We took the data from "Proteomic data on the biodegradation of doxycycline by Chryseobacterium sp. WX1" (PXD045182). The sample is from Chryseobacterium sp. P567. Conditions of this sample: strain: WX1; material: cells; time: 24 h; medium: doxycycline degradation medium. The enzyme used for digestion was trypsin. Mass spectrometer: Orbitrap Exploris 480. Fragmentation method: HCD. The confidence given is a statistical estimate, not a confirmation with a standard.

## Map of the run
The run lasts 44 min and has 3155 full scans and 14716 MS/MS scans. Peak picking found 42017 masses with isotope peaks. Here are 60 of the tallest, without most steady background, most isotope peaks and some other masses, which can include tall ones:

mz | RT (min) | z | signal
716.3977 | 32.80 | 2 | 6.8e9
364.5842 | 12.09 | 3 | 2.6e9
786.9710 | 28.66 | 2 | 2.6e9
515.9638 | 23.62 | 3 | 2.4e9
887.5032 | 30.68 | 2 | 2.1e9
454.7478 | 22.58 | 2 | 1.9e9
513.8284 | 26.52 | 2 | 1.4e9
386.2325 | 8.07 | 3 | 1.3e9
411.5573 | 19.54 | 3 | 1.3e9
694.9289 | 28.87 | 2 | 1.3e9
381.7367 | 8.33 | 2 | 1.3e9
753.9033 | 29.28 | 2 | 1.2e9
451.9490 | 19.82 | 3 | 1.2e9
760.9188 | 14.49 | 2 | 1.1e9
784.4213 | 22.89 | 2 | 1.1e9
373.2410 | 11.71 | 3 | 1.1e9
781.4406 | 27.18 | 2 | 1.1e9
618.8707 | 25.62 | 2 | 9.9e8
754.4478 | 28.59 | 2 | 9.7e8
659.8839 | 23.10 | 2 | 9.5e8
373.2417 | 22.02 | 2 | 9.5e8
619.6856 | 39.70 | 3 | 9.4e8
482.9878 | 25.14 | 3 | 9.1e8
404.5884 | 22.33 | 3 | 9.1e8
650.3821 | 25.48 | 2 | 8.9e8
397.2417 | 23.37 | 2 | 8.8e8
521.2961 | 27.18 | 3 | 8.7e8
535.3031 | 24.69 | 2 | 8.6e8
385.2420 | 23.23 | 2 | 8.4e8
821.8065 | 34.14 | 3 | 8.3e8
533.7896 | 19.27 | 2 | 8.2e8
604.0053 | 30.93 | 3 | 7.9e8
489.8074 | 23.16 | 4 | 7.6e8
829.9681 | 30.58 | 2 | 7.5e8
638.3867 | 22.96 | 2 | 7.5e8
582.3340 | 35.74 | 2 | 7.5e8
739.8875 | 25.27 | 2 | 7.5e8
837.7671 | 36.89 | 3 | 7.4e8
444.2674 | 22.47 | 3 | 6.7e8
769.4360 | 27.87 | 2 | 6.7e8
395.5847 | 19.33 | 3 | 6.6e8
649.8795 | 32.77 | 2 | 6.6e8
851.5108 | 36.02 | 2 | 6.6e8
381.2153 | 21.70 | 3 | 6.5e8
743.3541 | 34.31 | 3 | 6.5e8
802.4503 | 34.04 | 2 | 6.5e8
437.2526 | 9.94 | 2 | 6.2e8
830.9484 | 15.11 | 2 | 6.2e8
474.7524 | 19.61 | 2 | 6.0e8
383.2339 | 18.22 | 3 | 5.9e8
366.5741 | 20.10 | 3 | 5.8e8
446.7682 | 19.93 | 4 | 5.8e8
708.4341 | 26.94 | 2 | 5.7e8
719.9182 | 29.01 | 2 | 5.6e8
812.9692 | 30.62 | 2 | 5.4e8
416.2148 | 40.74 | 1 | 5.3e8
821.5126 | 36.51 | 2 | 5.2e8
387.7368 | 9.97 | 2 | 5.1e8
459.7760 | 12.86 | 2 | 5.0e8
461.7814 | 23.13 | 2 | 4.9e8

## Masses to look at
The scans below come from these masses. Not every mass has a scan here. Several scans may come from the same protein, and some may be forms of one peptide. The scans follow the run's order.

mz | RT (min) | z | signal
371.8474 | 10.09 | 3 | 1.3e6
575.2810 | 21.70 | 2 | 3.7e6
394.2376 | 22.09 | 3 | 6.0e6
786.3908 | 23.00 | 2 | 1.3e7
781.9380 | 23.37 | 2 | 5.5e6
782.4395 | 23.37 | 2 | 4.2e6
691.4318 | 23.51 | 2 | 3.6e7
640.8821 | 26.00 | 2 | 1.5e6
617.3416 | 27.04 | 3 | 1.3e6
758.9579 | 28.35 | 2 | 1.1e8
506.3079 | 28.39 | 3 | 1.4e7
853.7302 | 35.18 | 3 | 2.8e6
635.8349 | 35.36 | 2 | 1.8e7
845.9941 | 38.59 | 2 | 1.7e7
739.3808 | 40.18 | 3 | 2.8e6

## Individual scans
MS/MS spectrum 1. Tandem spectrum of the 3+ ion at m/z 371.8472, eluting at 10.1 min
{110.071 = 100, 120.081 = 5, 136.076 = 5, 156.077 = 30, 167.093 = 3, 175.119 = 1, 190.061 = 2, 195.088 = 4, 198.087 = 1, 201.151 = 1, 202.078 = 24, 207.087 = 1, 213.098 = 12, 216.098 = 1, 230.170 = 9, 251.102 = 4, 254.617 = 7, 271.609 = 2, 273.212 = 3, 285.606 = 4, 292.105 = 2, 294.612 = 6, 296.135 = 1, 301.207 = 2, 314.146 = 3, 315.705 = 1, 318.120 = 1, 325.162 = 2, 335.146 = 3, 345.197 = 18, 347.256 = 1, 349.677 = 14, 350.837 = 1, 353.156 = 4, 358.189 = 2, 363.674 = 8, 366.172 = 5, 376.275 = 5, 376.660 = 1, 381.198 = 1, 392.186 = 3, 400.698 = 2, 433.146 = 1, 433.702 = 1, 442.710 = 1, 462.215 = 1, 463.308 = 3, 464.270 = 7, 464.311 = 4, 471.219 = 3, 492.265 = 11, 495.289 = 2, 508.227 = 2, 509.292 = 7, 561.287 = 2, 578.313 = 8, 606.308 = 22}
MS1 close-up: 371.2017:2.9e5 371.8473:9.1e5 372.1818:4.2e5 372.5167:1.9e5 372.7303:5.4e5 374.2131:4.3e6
Plausible peptides:
- (+229.16)-DFNHGTGH (very strong, 99%)
Source protein: Aminopeptidase P family protein (EU348_03315, A0A411DIP1, Chryseobacterium indologenes)
Annotation: [(110.071, "imm H"), (120.081, "imm F"), (156.077, "y1"), (195.088, "y2-18"), (198.087, "GTG-18 internal"), (213.098, "y2"), (216.098, "GTG internal"), (230.170, "whole tag"), (254.617, "y5(2+)"), (296.135, "y3-18"), (314.146, "y3"), (345.197, "b1"), (353.156, "y4-18"), (363.674, "b4-17(2+)"), (366.172, "precursor-17(3+)"), (376.660, "y7-17(2+)"), (392.186, "b5-17(2+)"), (400.698, "b5(2+)"), (442.710, "b6-17(2+)"), (464.270, "a2"), (471.219, "b7-17(2+)"), (492.265, "b2"), (508.227, "y5"), (578.313, "a3"), (606.308, "b3")]

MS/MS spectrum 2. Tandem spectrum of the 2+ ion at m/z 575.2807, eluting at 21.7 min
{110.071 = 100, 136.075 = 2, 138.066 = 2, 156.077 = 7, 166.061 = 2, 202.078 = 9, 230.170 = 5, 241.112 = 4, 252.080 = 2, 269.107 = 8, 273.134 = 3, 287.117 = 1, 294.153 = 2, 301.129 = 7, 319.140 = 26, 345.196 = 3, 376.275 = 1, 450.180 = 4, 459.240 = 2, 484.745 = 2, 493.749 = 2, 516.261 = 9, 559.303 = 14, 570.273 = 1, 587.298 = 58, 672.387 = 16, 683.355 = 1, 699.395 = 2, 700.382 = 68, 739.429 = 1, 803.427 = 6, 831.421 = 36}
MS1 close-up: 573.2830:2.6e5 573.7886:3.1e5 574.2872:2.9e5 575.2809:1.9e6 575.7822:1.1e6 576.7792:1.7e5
Plausible peptides:
- (+229.16)-DNGAIMHY (very strong, 99%)
Source protein: Aminopeptidase P family protein (EU348_03315, A0A411DIP1, Chryseobacterium indologenes)
Annotation: [(110.071, "imm H"), (136.075, "imm Y"), (230.170, "whole tag"), (241.112, "MH-28 internal"), (269.107, "MH internal"), (301.129, "y2-18"), (319.140, "y2"), (345.196, "b1"), (450.180, "y3"), (459.240, "b2"), (484.745, "b7(2+)"), (516.261, "b3"), (559.303, "a4"), (570.273, "b4-17"), (587.298, "b4"), (672.387, "a5"), (683.355, "b5-17"), (700.382, "b5"), (803.427, "a6"), (831.421, "b6")]

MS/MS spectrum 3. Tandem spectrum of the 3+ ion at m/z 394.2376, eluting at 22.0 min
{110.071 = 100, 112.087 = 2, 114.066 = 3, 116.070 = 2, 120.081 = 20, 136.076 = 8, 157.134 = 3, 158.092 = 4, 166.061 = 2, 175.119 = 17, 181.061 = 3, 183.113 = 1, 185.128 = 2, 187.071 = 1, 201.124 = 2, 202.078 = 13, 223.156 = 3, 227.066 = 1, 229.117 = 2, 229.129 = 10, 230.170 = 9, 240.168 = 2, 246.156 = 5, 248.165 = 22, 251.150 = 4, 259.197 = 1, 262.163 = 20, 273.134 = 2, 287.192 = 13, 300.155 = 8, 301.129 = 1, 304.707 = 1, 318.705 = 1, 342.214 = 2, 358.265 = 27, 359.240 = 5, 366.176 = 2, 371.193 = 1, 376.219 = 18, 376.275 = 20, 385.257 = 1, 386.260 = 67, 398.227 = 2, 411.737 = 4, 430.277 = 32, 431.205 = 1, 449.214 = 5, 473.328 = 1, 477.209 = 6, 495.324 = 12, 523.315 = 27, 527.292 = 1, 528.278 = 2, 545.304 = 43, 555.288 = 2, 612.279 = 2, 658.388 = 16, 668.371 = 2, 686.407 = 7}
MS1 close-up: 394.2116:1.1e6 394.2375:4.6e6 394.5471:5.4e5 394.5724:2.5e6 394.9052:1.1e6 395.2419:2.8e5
Plausible peptides:
- (+229.16)-GVHLDAIAR (very strong, 99%)
Source protein: Aminopeptidase P family protein (EU348_03315, A0A411DIP1, Chryseobacterium indologenes)
Annotation: [(110.071, "imm H"), (112.087, "imm R-17"), (157.134, "AI-28 internal"), (158.092, "y1-17"), (175.119, "y1"), (185.128, "AI internal"), (187.071, "DA internal"), (201.124, "LD-28 internal"), (223.156, "HL-28 internal"), (229.117, "LD internal"), (229.129, "y2-17"), (230.170, "whole tag"), (246.156, "y2"), (251.150, "HL internal"), (259.197, "a1"), (262.163, "b3(2+)"), (287.192, "b1"), (300.155, "LDA internal"), (318.705, "b4(2+)"), (342.214, "y3-17"), (358.265, "a2"), (359.240, "y3"), (366.176, "HLD internal"), (371.193, "DAIA internal"), (376.219, "b5(2+)"), (386.260, "b2"), (398.227, "y7(2+)"), (411.737, "b6(2+)"), (430.277, "y4"), (495.324, "a3"), (523.315, "b3"), (527.292, "y5-18"), (528.278, "y5-17"), (545.304, "y5"), (658.388, "y6")]

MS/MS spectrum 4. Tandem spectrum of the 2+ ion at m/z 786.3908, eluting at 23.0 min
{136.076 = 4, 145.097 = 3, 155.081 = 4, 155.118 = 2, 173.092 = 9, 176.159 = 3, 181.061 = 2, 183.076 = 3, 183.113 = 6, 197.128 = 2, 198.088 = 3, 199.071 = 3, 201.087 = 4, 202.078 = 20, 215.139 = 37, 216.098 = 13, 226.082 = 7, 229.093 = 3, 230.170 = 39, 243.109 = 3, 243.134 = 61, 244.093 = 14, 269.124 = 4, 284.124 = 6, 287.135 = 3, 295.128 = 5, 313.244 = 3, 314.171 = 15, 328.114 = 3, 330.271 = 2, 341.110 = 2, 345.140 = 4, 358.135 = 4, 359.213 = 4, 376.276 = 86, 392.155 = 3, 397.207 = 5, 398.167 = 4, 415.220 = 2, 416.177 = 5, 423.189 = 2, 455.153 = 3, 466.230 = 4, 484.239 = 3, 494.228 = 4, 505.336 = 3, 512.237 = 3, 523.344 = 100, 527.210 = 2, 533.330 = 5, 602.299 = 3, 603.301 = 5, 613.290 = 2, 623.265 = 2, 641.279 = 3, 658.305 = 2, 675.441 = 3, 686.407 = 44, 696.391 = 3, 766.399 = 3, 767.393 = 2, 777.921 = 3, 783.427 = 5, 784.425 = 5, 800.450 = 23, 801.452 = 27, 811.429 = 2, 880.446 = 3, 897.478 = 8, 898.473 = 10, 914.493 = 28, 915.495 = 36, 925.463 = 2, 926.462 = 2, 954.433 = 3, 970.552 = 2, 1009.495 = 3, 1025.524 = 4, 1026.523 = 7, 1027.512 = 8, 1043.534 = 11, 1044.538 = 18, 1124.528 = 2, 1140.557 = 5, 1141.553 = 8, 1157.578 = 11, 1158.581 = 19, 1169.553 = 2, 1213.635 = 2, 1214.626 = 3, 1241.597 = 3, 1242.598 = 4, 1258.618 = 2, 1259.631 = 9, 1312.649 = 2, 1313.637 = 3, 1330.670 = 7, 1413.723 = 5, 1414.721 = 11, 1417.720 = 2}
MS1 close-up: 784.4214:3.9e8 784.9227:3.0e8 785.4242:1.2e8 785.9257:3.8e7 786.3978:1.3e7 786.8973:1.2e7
Plausible peptides:
- LEATNENNYFK(+229.16) (strong, 90%)
Source protein: Outer membrane protein transport protein (OMPP1/FadL/TodX) (EU348_03500, A0A411DIS5, Chryseobacterium indologenes)
Annotation: [(136.076, "imm Y"), (145.097, "AT-28 internal"), (155.081, "AT-18 internal"), (173.092, "AT internal"), (183.076, "EA-18 internal"), (198.088, "TN-18 internal"), (201.087, "EA internal"), (215.139, "a2"), (216.098, "TN internal"), (226.082, "NE-18 internal"), (229.093, "NN internal"), (230.170, "whole tag"), (243.134, "b2"), (244.093, "NE internal"), (269.124, "ATN-18 internal"), (287.135, "ATN internal"), (314.171, "b3"), (345.140, "TNE internal"), (358.135, "NEN internal"), (376.276, "y1"), (392.155, "NNY internal"), (397.207, "b4-18"), (415.220, "b4"), (416.177, "EATN internal"), (505.336, "y2-18"), (512.237, "b5-17"), (523.344, "y2"), (641.279, "b6-17"), (658.305, "b6"), (686.407, "y3"), (783.427, "y4-17"), (800.450, "y4"), (914.493, "y5"), (1025.524, "y6-18"), (1043.534, "y6"), (1140.557, "y7-17"), (1157.578, "y7"), (1241.597, "y8-17"), (1242.598, "y8-17 iso1"), (1258.618, "y8")]

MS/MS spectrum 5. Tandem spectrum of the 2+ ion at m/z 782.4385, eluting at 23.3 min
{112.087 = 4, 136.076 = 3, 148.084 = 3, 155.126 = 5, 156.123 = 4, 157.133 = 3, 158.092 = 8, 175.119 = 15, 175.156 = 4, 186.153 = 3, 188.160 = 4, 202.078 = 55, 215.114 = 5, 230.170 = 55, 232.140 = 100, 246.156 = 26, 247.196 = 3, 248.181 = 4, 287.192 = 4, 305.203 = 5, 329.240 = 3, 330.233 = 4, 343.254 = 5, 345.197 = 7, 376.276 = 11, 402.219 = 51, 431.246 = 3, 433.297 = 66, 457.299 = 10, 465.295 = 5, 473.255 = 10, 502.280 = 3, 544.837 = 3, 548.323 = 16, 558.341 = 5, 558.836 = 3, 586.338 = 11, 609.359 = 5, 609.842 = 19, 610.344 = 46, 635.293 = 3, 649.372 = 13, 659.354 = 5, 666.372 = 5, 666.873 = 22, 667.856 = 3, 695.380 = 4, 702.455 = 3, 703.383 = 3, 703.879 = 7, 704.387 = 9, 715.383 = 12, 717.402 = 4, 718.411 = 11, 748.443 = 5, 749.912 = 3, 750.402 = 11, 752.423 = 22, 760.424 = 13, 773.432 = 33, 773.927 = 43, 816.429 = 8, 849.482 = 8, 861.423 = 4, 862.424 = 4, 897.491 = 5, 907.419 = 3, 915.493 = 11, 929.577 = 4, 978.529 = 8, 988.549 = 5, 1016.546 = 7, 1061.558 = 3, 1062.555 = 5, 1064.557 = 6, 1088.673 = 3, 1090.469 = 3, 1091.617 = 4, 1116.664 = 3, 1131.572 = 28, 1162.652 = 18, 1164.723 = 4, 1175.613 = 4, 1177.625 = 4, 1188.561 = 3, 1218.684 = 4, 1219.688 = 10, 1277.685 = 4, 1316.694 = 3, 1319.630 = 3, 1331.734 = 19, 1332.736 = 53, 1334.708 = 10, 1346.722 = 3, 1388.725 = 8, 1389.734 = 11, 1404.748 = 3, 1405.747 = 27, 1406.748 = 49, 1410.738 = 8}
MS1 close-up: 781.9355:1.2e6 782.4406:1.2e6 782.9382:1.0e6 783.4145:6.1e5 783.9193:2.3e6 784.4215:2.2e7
Plausible peptides:
- (+229.16)-DK(+229.16)GGLWTDGR picked at isotope +1 (very strong, 98%)
Source protein: Aminopeptidase P family protein (EU348_03315, A0A411DIP1, Chryseobacterium indologenes)
Annotation: [(112.087, "imm R-17"), (158.092, "y1-17"), (175.119, "y1"), (215.114, "y2-17"), (230.170, "whole tag"), (232.140, "y2"), (345.197, "b1"), (465.295, "b5(2+)"), (609.842, "y9(2+)"), (610.344, "y9(2+) iso1"), (666.372, "b8(2+)"), (666.873, "b8(2+) iso1"), (702.455, "b2"), (773.432, "precursor-17(2+)"), (773.927, "precursor-17(2+) iso1"), (861.423, "y8"), (862.424, "y8 iso1"), (929.577, "b5"), (1218.684, "y9"), (1219.688, "y9 iso1"), (1331.734, "b8"), (1332.736, "b8 iso1")]

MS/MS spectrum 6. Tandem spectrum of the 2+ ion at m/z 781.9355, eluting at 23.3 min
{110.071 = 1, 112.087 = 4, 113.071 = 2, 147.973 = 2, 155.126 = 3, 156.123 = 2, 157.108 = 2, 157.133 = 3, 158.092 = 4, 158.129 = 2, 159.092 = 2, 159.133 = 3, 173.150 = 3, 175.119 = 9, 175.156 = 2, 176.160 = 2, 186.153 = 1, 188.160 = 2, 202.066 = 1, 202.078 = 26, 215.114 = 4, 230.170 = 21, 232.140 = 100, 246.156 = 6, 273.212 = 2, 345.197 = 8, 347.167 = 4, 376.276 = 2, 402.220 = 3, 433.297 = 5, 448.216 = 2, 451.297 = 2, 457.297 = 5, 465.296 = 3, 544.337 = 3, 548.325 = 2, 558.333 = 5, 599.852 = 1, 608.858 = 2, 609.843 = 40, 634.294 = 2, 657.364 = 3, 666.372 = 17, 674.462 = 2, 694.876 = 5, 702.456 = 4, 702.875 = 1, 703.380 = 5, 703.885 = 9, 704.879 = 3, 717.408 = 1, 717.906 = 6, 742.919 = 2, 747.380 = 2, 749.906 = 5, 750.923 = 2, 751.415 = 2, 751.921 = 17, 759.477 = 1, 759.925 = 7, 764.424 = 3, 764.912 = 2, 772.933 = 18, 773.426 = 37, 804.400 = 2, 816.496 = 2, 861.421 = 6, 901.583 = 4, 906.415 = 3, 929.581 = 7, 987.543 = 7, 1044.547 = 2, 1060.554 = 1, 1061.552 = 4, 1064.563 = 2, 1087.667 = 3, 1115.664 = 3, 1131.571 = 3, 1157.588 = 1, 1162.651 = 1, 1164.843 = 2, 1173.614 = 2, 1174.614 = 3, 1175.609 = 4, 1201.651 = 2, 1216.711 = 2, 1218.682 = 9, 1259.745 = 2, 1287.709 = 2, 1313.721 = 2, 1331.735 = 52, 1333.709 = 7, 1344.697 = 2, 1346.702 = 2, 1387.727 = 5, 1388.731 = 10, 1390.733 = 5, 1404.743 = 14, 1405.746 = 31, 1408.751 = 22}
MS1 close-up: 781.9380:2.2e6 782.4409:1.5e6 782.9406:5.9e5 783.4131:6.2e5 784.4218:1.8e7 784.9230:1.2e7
Plausible peptides:
- (+229.16)-DK(+229.16)GGLWTDGR (very strong, 99%)
Source protein: Aminopeptidase P family protein (EU348_03315, A0A411DIP1, Chryseobacterium indologenes)
Annotation: [(112.087, "imm R-17"), (157.108, "y1-18"), (158.092, "y1-17"), (159.092, "imm W"), (175.119, "y1"), (215.114, "y2-17"), (230.170, "whole tag"), (232.140, "y2"), (345.197, "b1"), (347.167, "y3"), (448.216, "y4"), (465.296, "b5(2+)"), (558.333, "b6(2+)"), (599.852, "b7-18(2+)"), (608.858, "b7(2+)"), (609.843, "y9(2+)"), (634.294, "y5"), (657.364, "b8-18(2+)"), (666.372, "b8(2+)"), (674.462, "a2"), (694.876, "b9(2+)"), (702.456, "b2"), (747.380, "y6"), (759.477, "b3"), (772.933, "precursor-18(2+)"), (773.426, "precursor-17(2+)"), (804.400, "y7"), (816.496, "b4"), (861.421, "y8"), (901.583, "a5"), (929.581, "b5"), (1087.667, "a6"), (1115.664, "b6"), (1201.651, "y9-17"), (1216.711, "b7"), (1218.682, "y9"), (1313.721, "b8-18"), (1331.735, "b8")]

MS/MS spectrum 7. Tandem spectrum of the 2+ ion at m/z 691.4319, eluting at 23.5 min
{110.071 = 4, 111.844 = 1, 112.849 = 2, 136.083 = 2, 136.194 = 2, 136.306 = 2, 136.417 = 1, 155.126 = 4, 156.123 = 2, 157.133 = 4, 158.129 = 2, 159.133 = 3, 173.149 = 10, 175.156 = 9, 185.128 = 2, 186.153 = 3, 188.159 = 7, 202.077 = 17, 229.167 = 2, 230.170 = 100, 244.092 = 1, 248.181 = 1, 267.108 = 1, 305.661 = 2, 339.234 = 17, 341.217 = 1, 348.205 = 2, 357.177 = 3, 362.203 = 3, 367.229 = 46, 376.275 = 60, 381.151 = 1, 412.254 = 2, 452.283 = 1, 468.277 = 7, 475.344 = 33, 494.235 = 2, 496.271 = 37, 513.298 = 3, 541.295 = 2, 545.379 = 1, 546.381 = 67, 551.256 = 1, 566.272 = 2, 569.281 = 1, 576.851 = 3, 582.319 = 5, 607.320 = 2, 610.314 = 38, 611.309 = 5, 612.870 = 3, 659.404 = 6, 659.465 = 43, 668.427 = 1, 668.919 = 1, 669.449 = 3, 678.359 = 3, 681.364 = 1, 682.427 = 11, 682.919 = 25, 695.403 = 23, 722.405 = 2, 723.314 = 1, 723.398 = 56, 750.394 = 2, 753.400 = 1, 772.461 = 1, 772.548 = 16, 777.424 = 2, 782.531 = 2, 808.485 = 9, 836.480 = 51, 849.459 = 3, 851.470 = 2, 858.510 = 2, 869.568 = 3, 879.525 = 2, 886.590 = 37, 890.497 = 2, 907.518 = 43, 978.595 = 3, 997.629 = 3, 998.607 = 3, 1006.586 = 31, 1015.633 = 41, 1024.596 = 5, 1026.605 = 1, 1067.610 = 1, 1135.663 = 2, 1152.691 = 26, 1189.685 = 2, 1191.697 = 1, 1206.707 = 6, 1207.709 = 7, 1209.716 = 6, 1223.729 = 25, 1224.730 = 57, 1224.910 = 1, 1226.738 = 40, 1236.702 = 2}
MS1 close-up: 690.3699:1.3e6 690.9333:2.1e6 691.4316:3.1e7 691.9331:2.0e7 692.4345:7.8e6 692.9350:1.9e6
Plausible peptides:
- (+229.16)-HENLIAVK(+229.16) (very strong, 99%)
Source protein: Aminopeptidase P family protein (EU348_03315, A0A411DIP1, Chryseobacterium indologenes)
Annotation: [(110.071, "imm H"), (157.133, "IA-28 internal"), (185.128, "IA internal"), (230.170, "whole tag"), (244.092, "EN internal"), (339.234, "a1"), (341.217, "NLI internal"), (357.177, "ENL internal"), (362.203, "b4(2+)"), (367.229, "b1"), (376.275, "y1"), (412.254, "NLIA internal"), (468.277, "a2"), (475.344, "y2"), (496.271, "b2"), (546.381, "y3"), (582.319, "a3"), (610.314, "b3"), (659.465, "y4"), (682.427, "precursor-18(2+)"), (682.919, "precursor-17(2+)"), (695.403, "a4"), (723.398, "b4"), (772.548, "y5"), (808.485, "a5"), (836.480, "b5"), (869.568, "y6-17"), (879.525, "a6"), (886.590, "y6"), (890.497, "b6-17"), (907.518, "b6"), (978.595, "a7"), (997.629, "y7-18"), (998.607, "y7-17"), (1006.586, "b7"), (1015.633, "y7")]

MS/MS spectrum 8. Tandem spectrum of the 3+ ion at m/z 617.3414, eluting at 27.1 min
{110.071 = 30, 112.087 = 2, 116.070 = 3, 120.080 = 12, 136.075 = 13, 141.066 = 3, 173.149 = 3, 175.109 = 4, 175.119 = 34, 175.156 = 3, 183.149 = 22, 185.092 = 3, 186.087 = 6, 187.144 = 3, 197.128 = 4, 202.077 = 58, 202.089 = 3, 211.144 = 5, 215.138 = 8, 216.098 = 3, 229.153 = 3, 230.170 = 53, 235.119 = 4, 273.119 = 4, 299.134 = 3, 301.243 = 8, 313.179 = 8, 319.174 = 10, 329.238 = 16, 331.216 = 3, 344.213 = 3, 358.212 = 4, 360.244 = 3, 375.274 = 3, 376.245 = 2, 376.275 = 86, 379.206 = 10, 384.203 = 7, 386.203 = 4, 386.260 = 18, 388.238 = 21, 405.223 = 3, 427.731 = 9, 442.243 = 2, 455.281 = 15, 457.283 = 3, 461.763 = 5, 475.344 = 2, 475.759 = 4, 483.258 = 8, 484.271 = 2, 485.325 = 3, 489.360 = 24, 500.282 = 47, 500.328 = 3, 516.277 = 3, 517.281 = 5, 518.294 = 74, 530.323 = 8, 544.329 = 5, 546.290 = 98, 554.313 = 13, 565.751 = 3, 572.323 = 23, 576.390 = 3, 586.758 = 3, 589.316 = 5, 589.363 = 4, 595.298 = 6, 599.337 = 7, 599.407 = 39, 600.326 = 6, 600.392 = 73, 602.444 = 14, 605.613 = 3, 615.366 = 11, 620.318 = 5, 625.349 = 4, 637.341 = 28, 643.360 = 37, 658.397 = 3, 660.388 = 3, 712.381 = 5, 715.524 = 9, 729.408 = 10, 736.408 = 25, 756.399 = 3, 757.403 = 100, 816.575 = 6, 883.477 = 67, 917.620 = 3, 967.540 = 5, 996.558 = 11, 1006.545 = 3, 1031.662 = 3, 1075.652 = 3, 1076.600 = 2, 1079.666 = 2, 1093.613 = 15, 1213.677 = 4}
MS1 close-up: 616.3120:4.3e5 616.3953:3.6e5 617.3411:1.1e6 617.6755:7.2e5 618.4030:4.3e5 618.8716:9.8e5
Plausible peptides:
- (+229.16)-GTPSANPIFVHPVER (very strong, 99%)
Source protein: Aminopeptidase P family protein (EU348_03315, A0A411DIP1, Chryseobacterium indologenes)
Annotation: [(110.071, "imm H"), (112.087, "imm R-17"), (120.080, "imm F"), (175.119, "y1"), (230.170, "whole tag"), (273.119, "SAN internal"), (319.174, "y5(2+)"), (358.212, "PIF internal"), (360.244, "a2"), (384.203, "FVH internal"), (386.203, "y3-17"), (388.238, "b2"), (442.243, "y7(2+)"), (457.283, "PIFV internal"), (483.258, "y4-17"), (500.282, "y4"), (544.329, "a4"), (554.313, "b4-18"), (572.323, "b4"), (615.366, "a5"), (620.318, "y5-17"), (625.349, "b5-18"), (637.341, "y5"), (643.360, "b5"), (729.408, "a6"), (736.408, "y6"), (757.403, "b6"), (883.477, "y7"), (967.540, "b8"), (996.558, "y8"), (1093.613, "y9"), (1213.677, "b10")]

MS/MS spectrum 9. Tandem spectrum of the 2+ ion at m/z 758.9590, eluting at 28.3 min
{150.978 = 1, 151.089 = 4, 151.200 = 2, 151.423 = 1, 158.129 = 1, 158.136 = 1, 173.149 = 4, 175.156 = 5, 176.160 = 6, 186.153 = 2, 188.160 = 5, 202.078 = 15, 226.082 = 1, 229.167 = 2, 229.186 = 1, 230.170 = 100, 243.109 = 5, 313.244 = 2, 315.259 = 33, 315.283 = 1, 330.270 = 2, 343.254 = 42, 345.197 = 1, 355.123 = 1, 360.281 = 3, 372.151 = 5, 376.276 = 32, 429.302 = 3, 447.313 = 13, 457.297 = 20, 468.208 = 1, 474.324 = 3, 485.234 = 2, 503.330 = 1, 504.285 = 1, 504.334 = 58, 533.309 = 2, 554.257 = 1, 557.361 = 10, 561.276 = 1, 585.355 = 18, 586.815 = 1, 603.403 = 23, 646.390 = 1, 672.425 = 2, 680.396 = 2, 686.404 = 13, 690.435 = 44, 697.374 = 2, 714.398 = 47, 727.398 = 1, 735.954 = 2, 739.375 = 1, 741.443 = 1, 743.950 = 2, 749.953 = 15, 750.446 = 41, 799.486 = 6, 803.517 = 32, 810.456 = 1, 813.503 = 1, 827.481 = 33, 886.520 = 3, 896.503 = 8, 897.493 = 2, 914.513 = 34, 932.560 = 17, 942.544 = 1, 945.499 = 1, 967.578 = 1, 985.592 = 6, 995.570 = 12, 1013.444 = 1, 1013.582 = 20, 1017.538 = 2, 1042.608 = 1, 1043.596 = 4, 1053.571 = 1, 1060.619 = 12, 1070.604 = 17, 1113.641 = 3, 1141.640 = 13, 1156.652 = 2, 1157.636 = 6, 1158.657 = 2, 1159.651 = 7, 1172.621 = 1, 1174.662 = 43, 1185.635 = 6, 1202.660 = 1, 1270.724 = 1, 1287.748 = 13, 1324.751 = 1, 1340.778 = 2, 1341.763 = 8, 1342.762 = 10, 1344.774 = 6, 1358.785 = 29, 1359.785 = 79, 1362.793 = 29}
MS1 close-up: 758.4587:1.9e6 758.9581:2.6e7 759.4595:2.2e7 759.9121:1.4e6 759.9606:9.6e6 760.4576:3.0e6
Plausible peptides:
- (+229.16)-INQELSVGAK(+229.16) (very strong, 99%)
Source protein: Outer membrane protein transport protein (OMPP1/FadL/TodX) (EU348_03500, A0A411DIS5, Chryseobacterium indologenes)
Annotation: [(230.170, "whole tag"), (243.109, "NQ internal"), (315.259, "a1"), (343.254, "b1"), (372.151, "NQE internal"), (376.276, "y1"), (429.302, "a2"), (447.313, "y2"), (457.297, "b2"), (485.234, "NQEL internal"), (504.334, "y3"), (557.361, "a3"), (585.355, "b3"), (603.403, "y4"), (672.425, "y5-18"), (686.404, "a4"), (690.435, "y5"), (697.374, "b4-17"), (714.398, "b4"), (749.953, "precursor-18(2+)"), (750.446, "precursor-17(2+)"), (799.486, "a5"), (803.517, "y6"), (810.456, "b5-17"), (827.481, "b5"), (886.520, "a6"), (896.503, "b6-18"), (897.493, "b6-17"), (914.513, "b6"), (932.560, "y7"), (985.592, "a7"), (995.570, "b7-18"), (1013.582, "b7"), (1042.608, "y8-18"), (1043.596, "y8-17"), (1053.571, "b8-17"), (1060.619, "y8"), (1070.604, "b8"), (1113.641, "a9"), (1141.640, "b9"), (1156.652, "y9-18"), (1157.636, "y9-17"), (1174.662, "y9")]

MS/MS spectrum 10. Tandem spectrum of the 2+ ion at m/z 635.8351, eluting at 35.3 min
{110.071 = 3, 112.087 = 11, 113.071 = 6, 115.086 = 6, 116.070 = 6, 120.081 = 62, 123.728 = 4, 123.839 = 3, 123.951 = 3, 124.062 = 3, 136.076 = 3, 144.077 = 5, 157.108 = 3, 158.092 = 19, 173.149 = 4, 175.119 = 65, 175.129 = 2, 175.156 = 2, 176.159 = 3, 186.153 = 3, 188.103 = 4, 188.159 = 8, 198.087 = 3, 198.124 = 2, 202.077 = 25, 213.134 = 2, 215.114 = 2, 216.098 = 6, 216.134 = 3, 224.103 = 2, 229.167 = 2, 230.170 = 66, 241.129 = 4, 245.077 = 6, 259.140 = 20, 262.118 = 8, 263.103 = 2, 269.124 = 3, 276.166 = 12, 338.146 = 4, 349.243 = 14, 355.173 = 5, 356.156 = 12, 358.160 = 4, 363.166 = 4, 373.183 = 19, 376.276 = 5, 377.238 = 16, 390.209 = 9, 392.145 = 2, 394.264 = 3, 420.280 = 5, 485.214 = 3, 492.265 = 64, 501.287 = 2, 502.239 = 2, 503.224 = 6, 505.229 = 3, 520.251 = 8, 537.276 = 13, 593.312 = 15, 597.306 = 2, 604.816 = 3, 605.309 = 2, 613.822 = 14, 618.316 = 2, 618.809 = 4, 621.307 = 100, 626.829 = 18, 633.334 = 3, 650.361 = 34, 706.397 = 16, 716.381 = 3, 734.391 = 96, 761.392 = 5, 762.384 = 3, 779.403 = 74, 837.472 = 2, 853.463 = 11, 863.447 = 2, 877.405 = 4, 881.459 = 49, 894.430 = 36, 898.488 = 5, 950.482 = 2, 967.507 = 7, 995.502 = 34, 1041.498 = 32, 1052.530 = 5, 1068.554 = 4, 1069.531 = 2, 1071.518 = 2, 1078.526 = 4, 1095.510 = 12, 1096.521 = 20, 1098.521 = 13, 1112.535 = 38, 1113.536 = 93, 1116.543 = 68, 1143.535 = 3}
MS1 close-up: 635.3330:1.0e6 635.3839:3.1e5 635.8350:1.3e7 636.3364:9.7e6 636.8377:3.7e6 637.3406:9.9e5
Plausible peptides:
- (+229.16)-FDEIFNTR (very strong, 99%)
Source protein: Glucosidase (EU348_11910, A0A411DNE7, Chryseobacterium indologenes)
Annotation: [(112.087, "imm R-17"), (120.081, "imm F"), (157.108, "y1-18"), (158.092, "y1-17"), (175.119, "y1"), (188.103, "NT-28 internal"), (198.087, "NT-18 internal"), (216.098, "NT internal"), (230.170, "whole tag"), (245.077, "DE internal"), (259.140, "y2-17"), (262.118, "FN internal"), (276.166, "y2"), (349.243, "a1"), (358.160, "DEI internal"), (363.166, "FNT internal"), (373.183, "y3-17"), (377.238, "b1"), (390.209, "y3"), (492.265, "b2"), (505.229, "DEIF internal"), (520.251, "y4-17"), (537.276, "y4"), (593.312, "a3"), (621.307, "b3"), (626.829, "precursor-18(2+)"), (633.334, "y5-17"), (650.361, "y5"), (706.397, "a4"), (716.381, "b4-18"), (734.391, "b4"), (761.392, "y6-18"), (762.384, "y6-17"), (779.403, "y6"), (853.463, "a5"), (863.447, "b5-18"), (877.405, "y7-17"), (881.459, "b5"), (894.430, "y7"), (967.507, "a6"), (995.502, "b6")]

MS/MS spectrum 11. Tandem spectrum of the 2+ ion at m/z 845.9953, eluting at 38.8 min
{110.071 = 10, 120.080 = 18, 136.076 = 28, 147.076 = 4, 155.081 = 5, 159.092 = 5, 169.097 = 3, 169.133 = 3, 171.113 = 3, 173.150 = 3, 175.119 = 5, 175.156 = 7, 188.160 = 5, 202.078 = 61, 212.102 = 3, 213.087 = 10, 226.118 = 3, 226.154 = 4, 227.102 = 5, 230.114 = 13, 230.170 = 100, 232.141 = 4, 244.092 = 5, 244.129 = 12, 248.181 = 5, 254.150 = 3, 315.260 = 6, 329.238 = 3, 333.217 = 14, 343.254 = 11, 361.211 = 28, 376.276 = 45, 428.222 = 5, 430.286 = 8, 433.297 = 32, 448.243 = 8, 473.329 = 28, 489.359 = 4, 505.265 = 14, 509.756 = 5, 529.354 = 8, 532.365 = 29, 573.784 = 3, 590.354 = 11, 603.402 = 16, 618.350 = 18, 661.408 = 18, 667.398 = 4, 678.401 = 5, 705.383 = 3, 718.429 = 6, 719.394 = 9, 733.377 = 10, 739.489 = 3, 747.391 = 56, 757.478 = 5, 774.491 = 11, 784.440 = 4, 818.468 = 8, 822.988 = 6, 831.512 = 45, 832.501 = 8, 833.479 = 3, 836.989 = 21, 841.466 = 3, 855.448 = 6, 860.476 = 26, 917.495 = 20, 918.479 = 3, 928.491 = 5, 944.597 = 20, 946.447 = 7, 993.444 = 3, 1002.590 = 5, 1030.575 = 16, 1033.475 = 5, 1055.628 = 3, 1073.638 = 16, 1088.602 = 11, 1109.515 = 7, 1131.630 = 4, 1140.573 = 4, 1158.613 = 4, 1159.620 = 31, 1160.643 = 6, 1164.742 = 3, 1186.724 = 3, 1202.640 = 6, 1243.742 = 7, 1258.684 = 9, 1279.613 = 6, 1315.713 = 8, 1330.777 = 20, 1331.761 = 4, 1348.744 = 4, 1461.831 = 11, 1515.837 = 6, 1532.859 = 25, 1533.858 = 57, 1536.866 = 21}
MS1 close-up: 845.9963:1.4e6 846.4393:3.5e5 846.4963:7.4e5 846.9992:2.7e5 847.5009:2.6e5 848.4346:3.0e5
Plausible peptides:
- (+229.16)-MSGLEIGLEVGK(+229.16) (strong, 90%)
- (+229.16)-MSGLELGLEVGK(+229.16) (very weak, 10%)
These differ only by I and L, which have the same mass.
Source protein: Outer membrane protein transport protein (OMPP1/FadL/TodX) (EU348_03500, A0A411DIS5, Chryseobacterium indologenes)
Annotation for the leading candidate: [(171.113, "GL internal"), (230.170, "whole tag"), (333.217, "a1"), (361.211, "b1"), (376.276, "y1"), (433.297, "y2"), (448.243, "b2"), (505.265, "b3"), (532.365, "y3"), (590.354, "a4"), (618.350, "b4"), (661.408, "y4"), (719.394, "a5"), (747.391, "b5"), (774.491, "y5"), (831.512, "y6"), (836.989, "precursor-18(2+)"), (860.476, "b6"), (917.495, "b7"), (944.597, "y7"), (1002.590, "a8"), (1030.575, "b8"), (1055.628, "y8-18"), (1073.638, "y8"), (1131.630, "a9"), (1159.620, "b9"), (1186.724, "y9"), (1243.742, "y10"), (1258.684, "b10"), (1315.713, "b11"), (1330.777, "y11")]

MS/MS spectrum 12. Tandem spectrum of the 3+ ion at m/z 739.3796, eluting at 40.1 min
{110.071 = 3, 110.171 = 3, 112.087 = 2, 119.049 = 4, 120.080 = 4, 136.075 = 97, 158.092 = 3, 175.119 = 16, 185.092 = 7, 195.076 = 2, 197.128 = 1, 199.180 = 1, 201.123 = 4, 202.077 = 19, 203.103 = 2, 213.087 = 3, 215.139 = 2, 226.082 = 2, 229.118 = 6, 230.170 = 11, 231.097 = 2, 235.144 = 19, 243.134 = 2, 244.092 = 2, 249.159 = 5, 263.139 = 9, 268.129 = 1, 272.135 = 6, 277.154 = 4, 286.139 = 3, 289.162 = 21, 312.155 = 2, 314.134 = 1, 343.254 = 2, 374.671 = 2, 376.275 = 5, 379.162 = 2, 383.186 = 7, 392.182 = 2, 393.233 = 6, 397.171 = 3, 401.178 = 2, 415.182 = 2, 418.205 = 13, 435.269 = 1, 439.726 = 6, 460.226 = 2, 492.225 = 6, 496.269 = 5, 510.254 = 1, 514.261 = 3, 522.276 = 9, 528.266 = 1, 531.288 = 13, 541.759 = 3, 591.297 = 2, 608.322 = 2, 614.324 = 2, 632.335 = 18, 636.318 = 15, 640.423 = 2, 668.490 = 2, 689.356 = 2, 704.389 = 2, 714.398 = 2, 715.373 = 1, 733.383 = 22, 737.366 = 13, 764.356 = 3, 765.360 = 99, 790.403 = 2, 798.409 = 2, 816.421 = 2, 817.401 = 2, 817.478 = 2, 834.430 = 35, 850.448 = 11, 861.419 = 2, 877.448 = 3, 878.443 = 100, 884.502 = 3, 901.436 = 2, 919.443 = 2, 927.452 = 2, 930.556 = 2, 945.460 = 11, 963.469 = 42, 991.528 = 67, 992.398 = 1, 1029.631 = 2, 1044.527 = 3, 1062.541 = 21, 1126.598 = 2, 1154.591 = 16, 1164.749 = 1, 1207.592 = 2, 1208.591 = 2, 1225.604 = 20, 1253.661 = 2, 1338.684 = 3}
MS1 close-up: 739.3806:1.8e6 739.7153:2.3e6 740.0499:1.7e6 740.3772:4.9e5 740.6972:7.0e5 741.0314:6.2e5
Plausible peptides:
- (+229.16)-YENELIYVETTTLENR (very strong, 99%)
Source protein: N-acetyltransferase (EU348_12495, A0A411DNN6, Chryseobacterium indologenes)
Annotation: [(112.087, "imm R-17"), (136.075, "imm Y"), (158.092, "y1-17"), (175.119, "y1"), (185.092, "TT-18 internal"), (197.128, "TL-18 internal"), (201.123, "VE-28 internal"), (203.103, "TT internal"), (213.087, "ET-18 internal"), (215.139, "TL internal"), (226.082, "EN-18 internal"), (229.118, "VE internal"), (230.170, "whole tag"), (231.097, "ET internal"), (235.144, "YV-28 internal"), (243.134, "EL internal"), (244.092, "EN internal"), (249.159, "IY-28 internal"), (263.139, "YV internal"), (272.135, "y2-17"), (277.154, "IY internal"), (289.162, "y2"), (392.182, "YVE internal"), (393.233, "b1"), (401.178, "y3-17"), (418.205, "y3"), (514.261, "y4-17"), (522.276, "b2"), (531.288, "y4"), (608.322, "a3"), (614.324, "y5-18"), (632.335, "y5"), (636.318, "b3"), (715.373, "y6-18"), (733.383, "y6"), (737.366, "a4"), (765.360, "b4"), (816.421, "y7-18"), (817.401, "y7-17"), (834.430, "y7"), (850.448, "a5"), (861.419, "b5-17"), (878.443, "b5"), (945.460, "y8-18"), (963.469, "y8"), (991.528, "b6"), (1044.527, "y9-18"), (1062.541, "y9"), (1126.598, "a7"), (1154.591, "b7"), (1207.592, "y10-18"), (1208.591, "y10-18 iso1"), (1225.604, "y10"), (1253.661, "b8"), (1338.684, "y11")]

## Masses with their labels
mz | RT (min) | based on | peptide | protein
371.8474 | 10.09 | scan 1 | (+229.16)-DFNHGTGH | Aminopeptidase P family protein (A0A411DIP1)
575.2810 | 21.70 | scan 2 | (+229.16)-DNGAIMHY | Aminopeptidase P family protein (A0A411DIP1)
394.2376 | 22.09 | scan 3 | (+229.16)-GVHLDAIAR | Aminopeptidase P family protein (A0A411DIP1)
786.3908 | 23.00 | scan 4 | LEATNENNYFK(+229.16) | Outer membrane protein transport protein (OMPP1/FadL/TodX) (A0A411DIS5)
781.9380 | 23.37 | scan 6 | (+229.16)-DK(+229.16)GGLWTDGR | Aminopeptidase P family protein (A0A411DIP1)
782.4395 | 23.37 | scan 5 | (+229.16)-DK(+229.16)GGLWTDGR picked at isotope +1 | Aminopeptidase P family protein (A0A411DIP1)
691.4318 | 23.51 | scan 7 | (+229.16)-HENLIAVK(+229.16) | Aminopeptidase P family protein (A0A411DIP1)
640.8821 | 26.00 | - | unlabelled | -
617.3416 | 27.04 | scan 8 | (+229.16)-GTPSANPIFVHPVER | Aminopeptidase P family protein (A0A411DIP1)
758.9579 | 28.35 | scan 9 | (+229.16)-INQELSVGAK(+229.16) | Outer membrane protein transport protein (OMPP1/FadL/TodX) (A0A411DIS5)
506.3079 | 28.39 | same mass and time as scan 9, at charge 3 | (+229.16)-INQELSVGAK(+229.16) | Outer membrane protein transport protein (OMPP1/FadL/TodX) (A0A411DIS5)
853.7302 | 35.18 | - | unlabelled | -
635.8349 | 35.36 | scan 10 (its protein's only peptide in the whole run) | (+229.16)-FDEIFNTR | Glucosidase (A0A411DNE7) (rests on one peptide)
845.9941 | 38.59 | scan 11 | (+229.16)-MSGLEIGLEVGK(+229.16) | Outer membrane protein transport protein (OMPP1/FadL/TodX) (A0A411DIS5)
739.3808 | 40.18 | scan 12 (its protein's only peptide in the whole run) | (+229.16)-YENELIYVETTTLENR | N-acetyltransferase (A0A411DNN6) (rests on one peptide)

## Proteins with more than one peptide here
- Scans 1, 2, 3, 5, 6, 7 and 8: 6 peptides of Aminopeptidase P family protein (EU348_03315, A0A411DIP1, Chryseobacterium indologenes). These scans cover residues 60-69, 150-164, 367-374, 443-451, 460-467 and 513-520 of its 589 residues.
- Scans 4, 9 and 11: 3 peptides of Outer membrane protein transport protein (OMPP1/FadL/TodX) (EU348_03500, A0A411DIS5, Chryseobacterium indologenes). These scans cover residues 78-88, 166-175 and 393-404 of its 437 residues.